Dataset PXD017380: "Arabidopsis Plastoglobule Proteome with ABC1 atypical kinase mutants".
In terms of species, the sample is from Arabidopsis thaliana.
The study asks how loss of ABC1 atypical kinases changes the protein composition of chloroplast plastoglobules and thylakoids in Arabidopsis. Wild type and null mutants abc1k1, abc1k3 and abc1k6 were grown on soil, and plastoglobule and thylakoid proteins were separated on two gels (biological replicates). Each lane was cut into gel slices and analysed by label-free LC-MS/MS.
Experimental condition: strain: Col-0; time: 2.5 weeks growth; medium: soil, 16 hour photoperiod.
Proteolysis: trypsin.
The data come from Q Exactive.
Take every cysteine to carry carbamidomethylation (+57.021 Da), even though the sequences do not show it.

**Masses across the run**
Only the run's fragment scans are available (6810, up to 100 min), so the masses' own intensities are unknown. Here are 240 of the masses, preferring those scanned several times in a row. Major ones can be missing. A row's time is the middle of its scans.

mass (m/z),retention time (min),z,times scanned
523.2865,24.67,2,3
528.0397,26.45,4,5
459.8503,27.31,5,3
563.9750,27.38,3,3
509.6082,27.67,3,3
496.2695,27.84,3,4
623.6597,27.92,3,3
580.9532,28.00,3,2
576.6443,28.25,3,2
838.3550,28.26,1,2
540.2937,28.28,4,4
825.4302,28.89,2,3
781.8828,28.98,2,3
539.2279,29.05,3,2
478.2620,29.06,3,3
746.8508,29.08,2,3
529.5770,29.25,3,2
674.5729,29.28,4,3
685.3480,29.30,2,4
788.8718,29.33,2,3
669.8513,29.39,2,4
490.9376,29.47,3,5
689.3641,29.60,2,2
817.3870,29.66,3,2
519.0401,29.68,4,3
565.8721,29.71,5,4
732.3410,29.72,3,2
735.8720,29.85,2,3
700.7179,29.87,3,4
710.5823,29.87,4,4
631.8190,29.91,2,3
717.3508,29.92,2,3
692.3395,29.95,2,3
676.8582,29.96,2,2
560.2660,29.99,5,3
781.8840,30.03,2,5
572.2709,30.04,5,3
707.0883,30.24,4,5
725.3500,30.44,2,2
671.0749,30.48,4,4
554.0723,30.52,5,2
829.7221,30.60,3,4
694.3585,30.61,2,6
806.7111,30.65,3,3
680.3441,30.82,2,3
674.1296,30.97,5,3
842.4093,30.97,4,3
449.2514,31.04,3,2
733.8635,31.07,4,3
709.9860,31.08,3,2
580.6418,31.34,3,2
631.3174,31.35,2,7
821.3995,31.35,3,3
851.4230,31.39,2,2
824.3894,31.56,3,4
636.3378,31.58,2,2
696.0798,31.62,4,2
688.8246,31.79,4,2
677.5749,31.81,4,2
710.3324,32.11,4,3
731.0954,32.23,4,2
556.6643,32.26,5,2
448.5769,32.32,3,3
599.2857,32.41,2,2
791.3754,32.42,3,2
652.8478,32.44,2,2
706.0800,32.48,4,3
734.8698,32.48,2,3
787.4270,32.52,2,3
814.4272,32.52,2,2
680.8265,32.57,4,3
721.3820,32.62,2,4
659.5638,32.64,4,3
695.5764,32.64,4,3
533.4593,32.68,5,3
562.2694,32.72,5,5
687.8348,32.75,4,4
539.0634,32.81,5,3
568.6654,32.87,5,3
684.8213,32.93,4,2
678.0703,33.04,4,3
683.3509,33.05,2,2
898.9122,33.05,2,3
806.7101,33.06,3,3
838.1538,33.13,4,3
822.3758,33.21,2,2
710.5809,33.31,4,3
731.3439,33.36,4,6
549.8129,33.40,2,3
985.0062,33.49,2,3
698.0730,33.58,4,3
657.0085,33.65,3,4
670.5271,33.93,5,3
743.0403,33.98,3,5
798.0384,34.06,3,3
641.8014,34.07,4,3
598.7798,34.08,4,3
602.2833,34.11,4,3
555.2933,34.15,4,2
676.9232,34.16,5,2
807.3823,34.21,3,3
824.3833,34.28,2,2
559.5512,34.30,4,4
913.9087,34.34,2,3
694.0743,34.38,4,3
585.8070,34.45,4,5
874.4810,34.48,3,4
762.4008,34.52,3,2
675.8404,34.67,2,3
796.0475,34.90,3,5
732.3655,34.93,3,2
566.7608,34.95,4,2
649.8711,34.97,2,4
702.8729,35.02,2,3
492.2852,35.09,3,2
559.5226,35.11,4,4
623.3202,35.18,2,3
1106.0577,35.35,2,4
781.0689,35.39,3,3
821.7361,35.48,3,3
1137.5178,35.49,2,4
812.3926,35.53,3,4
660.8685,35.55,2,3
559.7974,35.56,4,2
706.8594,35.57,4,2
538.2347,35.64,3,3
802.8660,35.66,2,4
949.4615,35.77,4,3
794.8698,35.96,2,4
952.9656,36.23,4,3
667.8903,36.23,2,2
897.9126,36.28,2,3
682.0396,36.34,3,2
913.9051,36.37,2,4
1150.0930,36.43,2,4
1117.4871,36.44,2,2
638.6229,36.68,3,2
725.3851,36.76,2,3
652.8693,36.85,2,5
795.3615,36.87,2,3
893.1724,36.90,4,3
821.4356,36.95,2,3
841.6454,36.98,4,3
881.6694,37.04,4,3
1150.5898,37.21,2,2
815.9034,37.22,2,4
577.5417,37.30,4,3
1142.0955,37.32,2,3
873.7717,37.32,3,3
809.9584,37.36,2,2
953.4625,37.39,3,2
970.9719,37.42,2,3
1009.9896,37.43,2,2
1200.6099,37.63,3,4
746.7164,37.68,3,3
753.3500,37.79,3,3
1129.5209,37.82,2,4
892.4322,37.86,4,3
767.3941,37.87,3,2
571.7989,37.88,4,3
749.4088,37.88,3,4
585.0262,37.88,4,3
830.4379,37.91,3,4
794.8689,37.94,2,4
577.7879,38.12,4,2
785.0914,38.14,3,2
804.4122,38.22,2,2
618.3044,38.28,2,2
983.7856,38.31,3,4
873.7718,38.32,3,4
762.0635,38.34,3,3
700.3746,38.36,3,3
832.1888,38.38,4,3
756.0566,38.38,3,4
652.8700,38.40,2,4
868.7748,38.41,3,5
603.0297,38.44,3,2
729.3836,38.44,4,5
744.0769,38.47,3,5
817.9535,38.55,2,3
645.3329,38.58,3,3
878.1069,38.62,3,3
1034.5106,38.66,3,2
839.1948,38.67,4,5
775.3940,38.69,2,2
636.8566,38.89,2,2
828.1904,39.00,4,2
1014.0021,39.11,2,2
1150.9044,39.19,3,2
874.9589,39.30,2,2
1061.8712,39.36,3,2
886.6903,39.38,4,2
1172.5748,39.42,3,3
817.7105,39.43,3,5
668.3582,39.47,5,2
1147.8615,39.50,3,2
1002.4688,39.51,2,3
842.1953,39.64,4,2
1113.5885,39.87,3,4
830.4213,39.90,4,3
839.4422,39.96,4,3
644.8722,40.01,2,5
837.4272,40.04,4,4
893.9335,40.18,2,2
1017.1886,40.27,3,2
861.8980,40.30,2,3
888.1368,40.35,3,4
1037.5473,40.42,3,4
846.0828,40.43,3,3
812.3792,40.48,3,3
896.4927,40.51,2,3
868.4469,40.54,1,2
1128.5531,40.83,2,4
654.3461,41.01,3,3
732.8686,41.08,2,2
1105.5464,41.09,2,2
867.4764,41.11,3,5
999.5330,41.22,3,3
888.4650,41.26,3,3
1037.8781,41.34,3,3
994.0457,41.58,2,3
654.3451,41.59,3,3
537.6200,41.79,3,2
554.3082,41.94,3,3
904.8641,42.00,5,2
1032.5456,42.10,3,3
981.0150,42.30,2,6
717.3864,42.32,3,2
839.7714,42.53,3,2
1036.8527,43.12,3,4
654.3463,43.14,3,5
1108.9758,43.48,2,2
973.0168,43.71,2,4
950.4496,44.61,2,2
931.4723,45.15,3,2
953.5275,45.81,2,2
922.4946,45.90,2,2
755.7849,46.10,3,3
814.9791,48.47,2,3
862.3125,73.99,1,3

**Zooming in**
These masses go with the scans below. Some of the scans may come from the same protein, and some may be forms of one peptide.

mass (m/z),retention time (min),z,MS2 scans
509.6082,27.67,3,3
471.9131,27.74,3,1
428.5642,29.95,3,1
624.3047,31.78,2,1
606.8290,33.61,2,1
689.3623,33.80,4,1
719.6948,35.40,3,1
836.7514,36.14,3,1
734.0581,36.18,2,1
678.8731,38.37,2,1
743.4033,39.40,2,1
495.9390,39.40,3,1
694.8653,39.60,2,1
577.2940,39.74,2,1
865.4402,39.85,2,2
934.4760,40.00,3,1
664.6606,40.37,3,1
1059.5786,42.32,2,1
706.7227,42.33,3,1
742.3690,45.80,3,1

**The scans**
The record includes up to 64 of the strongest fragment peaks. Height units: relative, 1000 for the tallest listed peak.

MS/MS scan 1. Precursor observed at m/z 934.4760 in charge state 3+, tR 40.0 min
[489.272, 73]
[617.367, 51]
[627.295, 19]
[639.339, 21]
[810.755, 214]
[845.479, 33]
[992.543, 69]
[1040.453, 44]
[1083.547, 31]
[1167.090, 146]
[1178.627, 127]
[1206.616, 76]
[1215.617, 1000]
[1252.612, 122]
Ranked matches:
1. TGNVPPAGSVSAEDELVWFLDKPASSK (0.90)
Protein: 6-phosphogluconolactonase 3, chloroplastic (PGL3, Q84WW2)
Peak labels: 489.272 -> y5, 617.367 -> y6, 845.479 -> y8, 992.543 -> y9, 1178.627 -> y10, 639.339 -> y11²⁺, 1167.090 -> y22²⁺, 1215.617 -> y23²⁺, 1206.616 -> y23-H2O²⁺

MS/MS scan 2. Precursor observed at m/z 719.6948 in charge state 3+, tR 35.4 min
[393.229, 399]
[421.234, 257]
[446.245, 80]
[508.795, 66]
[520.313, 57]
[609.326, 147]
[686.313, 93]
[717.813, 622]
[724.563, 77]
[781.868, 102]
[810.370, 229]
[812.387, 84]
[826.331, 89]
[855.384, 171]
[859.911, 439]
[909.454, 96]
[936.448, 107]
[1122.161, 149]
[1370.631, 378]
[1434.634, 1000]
Ranked matches:
1. EPLVVGKPSTFM[Oxidation]MDYLADK (0.85)
2. other (0.15)
Protein: Phosphoglycolate phosphatase 1B, chloroplastic (PGLP1B, P0DKC4) (or a close relative)
Peak labels: 609.326 -> y5, 855.384 -> y7, 1434.634 -> y12, 717.813 -> y12²⁺, 781.868 -> y13²⁺, 810.370 -> y14²⁺, 859.911 -> y15²⁺, 909.454 -> y16²⁺, 1370.631 -> y12-CH4SO, 520.313 -> b5-H2O

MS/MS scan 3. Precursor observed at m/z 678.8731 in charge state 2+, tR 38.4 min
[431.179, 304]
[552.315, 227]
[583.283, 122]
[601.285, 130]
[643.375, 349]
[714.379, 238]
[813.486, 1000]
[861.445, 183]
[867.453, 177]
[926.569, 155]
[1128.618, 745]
Ranked matches:
1. DLSDLGINVSVPK (0.90)
Protein: Flavin mononucleotide hydrolase 1, chloroplatic (FHY1, Q84VZ1)
Peak labels: 643.375 -> y6, 813.486 -> y8, 926.569 -> y9, 1128.618 -> y11, 431.179 -> b4, 601.285 -> b6

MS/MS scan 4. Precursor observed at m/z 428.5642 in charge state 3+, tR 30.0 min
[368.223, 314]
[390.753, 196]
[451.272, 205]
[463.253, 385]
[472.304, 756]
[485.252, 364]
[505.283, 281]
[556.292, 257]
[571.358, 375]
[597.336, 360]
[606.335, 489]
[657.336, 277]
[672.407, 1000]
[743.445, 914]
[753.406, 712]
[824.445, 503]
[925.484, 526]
Ranked matches:
1. ISSATAFTHVLH (0.99)
Protein: Stress-response A/B barrel domain-containing protein UP3 (UP3, Q9SIP1)
Peak labels: 368.223 -> y3, 505.283 -> y4, 606.335 -> y5, 753.406 -> y6, 824.445 -> y7, 925.484 -> y8, 463.253 -> y8²⁺, 485.252 -> int. FTHV

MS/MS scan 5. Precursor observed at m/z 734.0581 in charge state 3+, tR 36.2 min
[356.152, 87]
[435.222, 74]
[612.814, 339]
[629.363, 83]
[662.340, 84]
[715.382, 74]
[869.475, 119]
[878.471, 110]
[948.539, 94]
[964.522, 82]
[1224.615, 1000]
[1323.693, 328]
Ranked matches:
1. TFPVTAFIVPEEPAKEEPAK (0.60)
2. other (0.40)
Protein: Uncharacterized protein (AXX17_At1g09210, A0A178W8C5), if the peptide is right
Peak labels: 869.475 -> y8, 1224.615 -> y11, 612.814 -> y11²⁺, 1323.693 -> y12, 662.340 -> y12²⁺, 878.471 -> y16²⁺

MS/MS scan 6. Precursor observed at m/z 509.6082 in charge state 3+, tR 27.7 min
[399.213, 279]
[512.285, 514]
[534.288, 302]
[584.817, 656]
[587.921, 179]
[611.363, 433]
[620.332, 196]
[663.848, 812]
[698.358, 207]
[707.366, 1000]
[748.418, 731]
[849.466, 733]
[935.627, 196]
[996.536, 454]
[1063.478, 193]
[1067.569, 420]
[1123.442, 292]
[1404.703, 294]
Against scan 4, this peptide measures about 243.13 Da heavier. Shifted by that mass: that scan's y3 to 611.363 (y5 here), y4 to 748.418 (y6 here), y5 to 849.466 (y7 here), y6 to 996.536 (y8 here), y7 to 1067.569 (y9 here).
Ranked matches:
1. ISSATAFTHVLHSR (0.99)
Protein: Stress-response A/B barrel domain-containing protein UP3 (UP3, Q9SIP1)
Peak labels: 399.213 -> y3, 512.285 -> y4, 611.363 -> y5, 748.418 -> y6, 849.466 -> y7, 996.536 -> y8, 1067.569 -> y9, 534.288 -> y9²⁺, 584.817 -> y10²⁺, 620.332 -> y11²⁺, 663.848 -> y12²⁺, 707.366 -> y13²⁺, 698.358 -> y13-H2O²⁺

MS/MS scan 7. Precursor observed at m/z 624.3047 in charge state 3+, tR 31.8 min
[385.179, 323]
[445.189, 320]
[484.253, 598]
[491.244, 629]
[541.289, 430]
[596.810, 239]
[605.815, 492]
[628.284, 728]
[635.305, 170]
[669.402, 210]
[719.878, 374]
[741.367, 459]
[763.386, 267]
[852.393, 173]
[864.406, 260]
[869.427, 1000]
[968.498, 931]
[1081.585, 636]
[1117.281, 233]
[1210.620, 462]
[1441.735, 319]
Ranked matches: unknown

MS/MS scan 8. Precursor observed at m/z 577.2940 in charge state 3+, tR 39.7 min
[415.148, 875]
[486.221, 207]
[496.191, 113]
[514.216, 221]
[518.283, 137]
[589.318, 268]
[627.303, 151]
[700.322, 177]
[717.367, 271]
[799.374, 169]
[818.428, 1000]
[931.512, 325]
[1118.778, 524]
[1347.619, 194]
Ranked matches:
1. WVPDSDVITQALEEK (0.90)
Protein: Glutathione S-transferase DHAR3, chloroplastic (DHAR3, Q8LE52)
Peak labels: 518.283 -> y4, 589.318 -> y5, 818.428 -> y7, 931.512 -> y8, 799.374 -> b7, 415.148 -> int. PDSD, 514.216 -> int. PDSDV, 627.303 -> int. PDSDVI

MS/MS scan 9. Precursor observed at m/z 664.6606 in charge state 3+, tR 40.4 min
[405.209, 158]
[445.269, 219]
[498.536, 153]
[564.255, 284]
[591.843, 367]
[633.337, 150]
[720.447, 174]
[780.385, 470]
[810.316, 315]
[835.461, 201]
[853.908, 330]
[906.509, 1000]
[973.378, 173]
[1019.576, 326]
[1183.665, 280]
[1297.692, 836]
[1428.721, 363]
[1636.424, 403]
Ranked matches:
1. PSTFMMDYLADKFGIQK (0.99)
Protein: Phosphoglycolate phosphatase 1B, chloroplastic (PGLP1B, P0DKC4) (or a close relative)
Peak labels: 445.269 -> y4, 720.447 -> y6, 835.461 -> y7, 906.509 -> y8, 1019.576 -> y9, 1297.692 -> y11, 1428.721 -> y12, 780.385 -> y13²⁺, 853.908 -> y14²⁺, 564.255 -> b5, 810.316 -> b7, 973.378 -> b8

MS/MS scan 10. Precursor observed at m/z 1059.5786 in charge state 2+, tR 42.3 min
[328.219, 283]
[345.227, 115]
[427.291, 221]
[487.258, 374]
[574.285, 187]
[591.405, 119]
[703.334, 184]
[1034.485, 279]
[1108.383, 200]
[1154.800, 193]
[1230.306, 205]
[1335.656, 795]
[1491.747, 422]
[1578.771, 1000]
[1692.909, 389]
Ranked matches:
1. TLLVLSGVTSISMLESPENK (0.90)
Protein: Phosphoglycolate phosphatase 1B, chloroplastic (PGLP1B, P0DKC4)
Peak labels: 487.258 -> y4, 574.285 -> y5, 703.334 -> y6, 1034.485 -> y9, 1335.656 -> y12, 1491.747 -> y14, 1578.771 -> y15, 328.219 -> b3, 427.291 -> b4

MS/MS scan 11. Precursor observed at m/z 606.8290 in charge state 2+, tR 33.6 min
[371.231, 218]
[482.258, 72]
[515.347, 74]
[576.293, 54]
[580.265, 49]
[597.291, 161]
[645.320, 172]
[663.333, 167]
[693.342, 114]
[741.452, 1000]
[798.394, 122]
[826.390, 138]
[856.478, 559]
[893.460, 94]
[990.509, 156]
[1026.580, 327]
Ranked matches:
1. GEGLDPEAIALK (0.90)
Protein: Protein PALE CRESS, chloroplastic (PAC, Q39089)
Peak labels: 515.347 -> y5, 741.452 -> y7, 371.231 -> y7²⁺, 856.478 -> y8, 1026.580 -> y10

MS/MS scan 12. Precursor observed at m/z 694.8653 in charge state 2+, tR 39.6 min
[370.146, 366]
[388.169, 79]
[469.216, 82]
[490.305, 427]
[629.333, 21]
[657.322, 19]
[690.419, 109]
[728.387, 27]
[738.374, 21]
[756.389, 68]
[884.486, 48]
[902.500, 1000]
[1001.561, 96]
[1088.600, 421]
Ranked matches:
1. NWSVPDSLPFVK (0.90)
Protein: Glutathione S-transferase DHAR3, chloroplastic (DHAR3, Q8LE52)
Peak labels: 490.305 -> y4, 690.419 -> y6, 902.500 -> y8, 1001.561 -> y9, 1088.600 -> y10, 884.486 -> y8-H2O, 629.333 -> y11-NH3²⁺, 469.216 -> b4-H2O, 657.322 -> int. PDSLPF

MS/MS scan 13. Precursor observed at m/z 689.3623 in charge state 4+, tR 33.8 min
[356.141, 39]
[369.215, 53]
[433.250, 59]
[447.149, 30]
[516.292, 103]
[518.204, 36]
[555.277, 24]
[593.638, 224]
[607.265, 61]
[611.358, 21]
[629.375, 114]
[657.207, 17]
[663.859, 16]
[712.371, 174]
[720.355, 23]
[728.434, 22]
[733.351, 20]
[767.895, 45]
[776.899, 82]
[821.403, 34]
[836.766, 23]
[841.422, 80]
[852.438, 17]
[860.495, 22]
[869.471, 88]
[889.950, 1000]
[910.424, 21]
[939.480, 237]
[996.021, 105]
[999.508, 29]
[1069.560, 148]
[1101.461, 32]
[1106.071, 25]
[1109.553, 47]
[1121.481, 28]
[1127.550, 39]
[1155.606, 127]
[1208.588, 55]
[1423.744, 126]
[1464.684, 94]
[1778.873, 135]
Ranked matches:
1. TFPVTAFIVPEEPAKEEPAKEEPAK (0.90)
Protein: Uncharacterized protein (AXX17_At1g09210, A0A178W8C5)
Peak labels: 869.471 -> y8, 1127.550 -> y10, 663.859 -> y12²⁺, 1423.744 -> y13, 712.371 -> y13²⁺, 776.899 -> y14²⁺, 841.422 -> y15²⁺, 1778.873 -> y16, 889.950 -> y16²⁺, 593.638 -> y16³⁺, 939.480 -> y17²⁺, 996.021 -> y18²⁺, 1069.560 -> y19²⁺, 1155.606 -> y21²⁺, 555.277 -> y5-H2O, 852.438 -> y8-NH3, 1109.553 -> y10-H2O, 767.895 -> y14-H2O²⁺, 369.215 -> int. PVTA

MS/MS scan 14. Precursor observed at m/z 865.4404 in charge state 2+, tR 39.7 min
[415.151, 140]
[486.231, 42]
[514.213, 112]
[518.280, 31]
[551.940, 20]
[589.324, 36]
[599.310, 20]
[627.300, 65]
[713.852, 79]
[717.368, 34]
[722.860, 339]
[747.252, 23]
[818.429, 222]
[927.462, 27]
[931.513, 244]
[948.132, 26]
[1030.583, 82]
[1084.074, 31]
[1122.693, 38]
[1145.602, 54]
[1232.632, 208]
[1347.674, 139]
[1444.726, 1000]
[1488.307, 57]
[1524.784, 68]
Same neutral mass as scan 8, in a different charge state and at about the same time. The peaks in common include that scan's y4, y5, y7 and y8.
Ranked matches:
1. WVPDSDVITQALEEK (0.99)
Protein: Glutathione S-transferase DHAR3, chloroplastic (DHAR3, Q8LE52)
Peak labels: 518.280 -> y4, 589.324 -> y5, 717.368 -> y6, 818.429 -> y7, 931.513 -> y8, 1030.583 -> y9, 1145.602 -> y10, 1232.632 -> y11, 1347.674 -> y12, 1444.726 -> y13, 722.860 -> y13²⁺, 713.852 -> y13-H2O²⁺, 415.151 -> int. PDSD, 514.213 -> int. PDSDV, 627.300 -> int. PDSDVI

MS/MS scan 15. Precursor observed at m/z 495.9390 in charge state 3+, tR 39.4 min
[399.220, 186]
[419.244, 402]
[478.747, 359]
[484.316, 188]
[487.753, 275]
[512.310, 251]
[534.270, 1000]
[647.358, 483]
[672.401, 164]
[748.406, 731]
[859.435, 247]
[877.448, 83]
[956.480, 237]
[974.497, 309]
Ranked matches:
1. LIEGVPETLDMLR (0.99)
Protein: Phosphoglycolate phosphatase 1B, chloroplastic (PGLP1B, P0DKC4) (or a close relative)
Peak labels: 419.244 -> y3, 534.270 -> y4, 647.358 -> y5, 748.406 -> y6, 877.448 -> y7, 974.497 -> y8, 487.753 -> y8²⁺, 512.310 -> b5, 859.435 -> y7-H2O, 956.480 -> y8-H2O, 478.747 -> y8-H2O²⁺, 484.316 -> a5

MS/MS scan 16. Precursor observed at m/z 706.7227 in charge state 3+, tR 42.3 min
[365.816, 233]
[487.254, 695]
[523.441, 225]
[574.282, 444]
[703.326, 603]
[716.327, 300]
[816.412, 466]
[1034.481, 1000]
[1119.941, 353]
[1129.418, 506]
Same neutral mass as scan 10, at another charge and at about the same time. The peaks in common include that scan's y4, y5, y6 and y9.
Ranked matches:
1. TLLVLSGVTSISMLESPENK (0.90)
Protein: Phosphoglycolate phosphatase 1B, chloroplastic (PGLP1B, P0DKC4)
Peak labels: 487.254 -> y4, 574.282 -> y5, 703.326 -> y6, 816.412 -> y7, 1034.481 -> y9

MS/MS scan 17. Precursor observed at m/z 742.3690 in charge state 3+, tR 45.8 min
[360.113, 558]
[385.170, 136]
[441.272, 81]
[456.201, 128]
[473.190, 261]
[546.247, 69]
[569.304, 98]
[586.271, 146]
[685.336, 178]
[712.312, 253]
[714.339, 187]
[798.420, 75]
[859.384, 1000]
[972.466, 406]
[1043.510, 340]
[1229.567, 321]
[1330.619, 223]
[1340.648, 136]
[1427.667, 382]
Ranked matches:
1. DEDLLVLPTDAAIFEDSSFK (0.99)
Protein: L-ascorbate peroxidase S, chloroplastic/mitochondrial (APXS, Q42592)
Peak labels: 712.312 -> y6, 859.384 -> y7, 972.466 -> y8, 1043.510 -> y9, 1229.567 -> y11, 1330.619 -> y12, 1427.667 -> y13, 714.339 -> y13²⁺, 473.190 -> b4, 586.271 -> b5, 685.336 -> b6, 798.420 -> b7, 385.170 -> int. PTDA, 441.272 -> int. DLLV

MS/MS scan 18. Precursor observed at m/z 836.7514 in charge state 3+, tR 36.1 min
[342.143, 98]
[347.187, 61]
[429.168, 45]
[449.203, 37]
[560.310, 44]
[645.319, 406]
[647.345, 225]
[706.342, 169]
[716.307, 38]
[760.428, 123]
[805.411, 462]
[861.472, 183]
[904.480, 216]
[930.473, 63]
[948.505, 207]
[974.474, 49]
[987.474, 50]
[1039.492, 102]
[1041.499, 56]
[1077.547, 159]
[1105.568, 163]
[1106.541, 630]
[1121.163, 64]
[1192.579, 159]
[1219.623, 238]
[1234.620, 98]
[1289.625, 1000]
Ranked matches:
1. KEFSDVVVSDLPDESTLSNVAEK (0.99)
Protein: At2g41950/T6D20.26 (At2g41950, O23684)
Peak labels: 560.310 -> y5, 647.345 -> y6, 760.428 -> y7, 861.472 -> y8, 948.505 -> y9, 1077.547 -> y10, 1192.579 -> y11, 1289.625 -> y12, 645.319 -> y12²⁺, 706.342 -> b6, 805.411 -> b7, 904.480 -> b8, 1106.541 -> b10, 1219.623 -> b11, 449.203 -> int. FSDV

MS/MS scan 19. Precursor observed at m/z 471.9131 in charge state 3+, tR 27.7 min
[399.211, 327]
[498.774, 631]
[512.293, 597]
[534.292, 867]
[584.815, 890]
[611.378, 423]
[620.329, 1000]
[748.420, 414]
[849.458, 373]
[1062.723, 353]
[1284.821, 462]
Against scan 6, the neutral mass is about 113.09 Da lighter. Recurring here: that scan's y3, y4, y6, y7, y9²⁺, y10²⁺ and y11²⁺.
Ranked matches:
1. SSATAFTHVLHSR (0.99)
Protein: Stress-response A/B barrel domain-containing protein UP3 (UP3, Q9SIP1)
Peak labels: 399.211 -> y3, 512.293 -> y4, 748.420 -> y6, 849.458 -> y7, 498.774 -> y8²⁺, 534.292 -> y9²⁺, 584.815 -> y10²⁺, 620.329 -> y11²⁺

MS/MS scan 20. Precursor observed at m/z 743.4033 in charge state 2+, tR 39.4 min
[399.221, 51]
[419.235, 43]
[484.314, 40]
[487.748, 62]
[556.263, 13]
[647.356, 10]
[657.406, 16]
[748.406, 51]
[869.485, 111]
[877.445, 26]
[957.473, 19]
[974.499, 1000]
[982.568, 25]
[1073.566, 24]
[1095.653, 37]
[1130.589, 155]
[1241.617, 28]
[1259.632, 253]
The same neutral mass as scan 15, in a different charge state and at about the same time. The peaks in common include scan 15's y5, y6, y7, y8 and y8²⁺.
Ranked matches:
1. LIEGVPETLDMLR (0.99)
Protein: Phosphoglycolate phosphatase 1B, chloroplastic (PGLP1B, P0DKC4) (or a close relative)
Peak labels: 647.356 -> y5, 748.406 -> y6, 877.445 -> y7, 974.499 -> y8, 487.748 -> y8²⁺, 1073.566 -> y9, 1130.589 -> y10, 1259.632 -> y11, 957.473 -> y8-NH3, 1241.617 -> y11-H2O, 399.221 -> int. IEGV, 556.263 -> int. PETLD
Probable second peptide in the scan: SFGVLIPDQGIALR, charge 2, m/z 743.43; its peaks: 657.406 -> y6, 869.485 -> y8, 982.568 -> y9, 1095.653 -> y10

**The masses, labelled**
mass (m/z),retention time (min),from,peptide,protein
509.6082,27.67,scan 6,ISSATAFTHVLHSR,UP3
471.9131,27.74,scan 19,SSATAFTHVLHSR,UP3
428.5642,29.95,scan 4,ISSATAFTHVLH,UP3
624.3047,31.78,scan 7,unknown,-
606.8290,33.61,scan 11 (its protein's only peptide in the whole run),GEGLDPEAIALK,PAC (rests on one peptide)
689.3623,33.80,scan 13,TFPVTAFIVPEEPAKEEPAKEEPAK,Uncharacterized protein (A0A178W8C5)
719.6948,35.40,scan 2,EPLVVGKPSTFM[Oxidation]MDYLADK,PGLP1B (or a close relative)
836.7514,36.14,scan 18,KEFSDVVVSDLPDESTLSNVAEK,At2g41950/T6D20.26 (O23684)
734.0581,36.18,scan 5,TFPVTAFIVPEEPAKEEPAK (uncertain),"Uncharacterized protein (A0A178W8C5), if the peptide is right"
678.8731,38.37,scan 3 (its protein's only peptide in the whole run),DLSDLGINVSVPK,FHY1 (rests on one peptide)
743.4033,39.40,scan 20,LIEGVPETLDMLR,PGLP1B (or a close relative)
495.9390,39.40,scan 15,LIEGVPETLDMLR,PGLP1B (or a close relative)
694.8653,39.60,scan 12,NWSVPDSLPFVK,DHAR3
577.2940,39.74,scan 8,WVPDSDVITQALEEK,DHAR3
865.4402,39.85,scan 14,WVPDSDVITQALEEK,DHAR3
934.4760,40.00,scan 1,TGNVPPAGSVSAEDELVWFLDKPASSK,PGL3
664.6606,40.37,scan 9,PSTFMMDYLADKFGIQK,PGLP1B (or a close relative)
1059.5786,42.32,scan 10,TLLVLSGVTSISMLESPENK,PGLP1B
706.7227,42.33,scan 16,TLLVLSGVTSISMLESPENK,PGLP1B
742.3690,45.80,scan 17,DEDLLVLPTDAAIFEDSSFK,APXS

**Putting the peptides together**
- Scans 2, 9, 10, 15, 16 and 20: 4 peptides of Phosphoglycolate phosphatase 1B, chloroplastic (PGLP1B, P0DKC4). These scans cover residues 96-108, 275-298 and 322-341 of its 362 residues. 3 of the peptides could also come from a close relative.
- Scans 4, 6 and 19: 3 peptides of Stress-response A/B barrel domain-containing protein UP3 (UP3, Q9SIP1). These scans cover residues 93-106 of its 263 residues.
- Scans 8, 12 and 14: 2 peptides of Glutathione S-transferase DHAR3, chloroplastic (DHAR3, Q8LE52). These scans cover residues 115-129 and 215-226 of its 258 residues.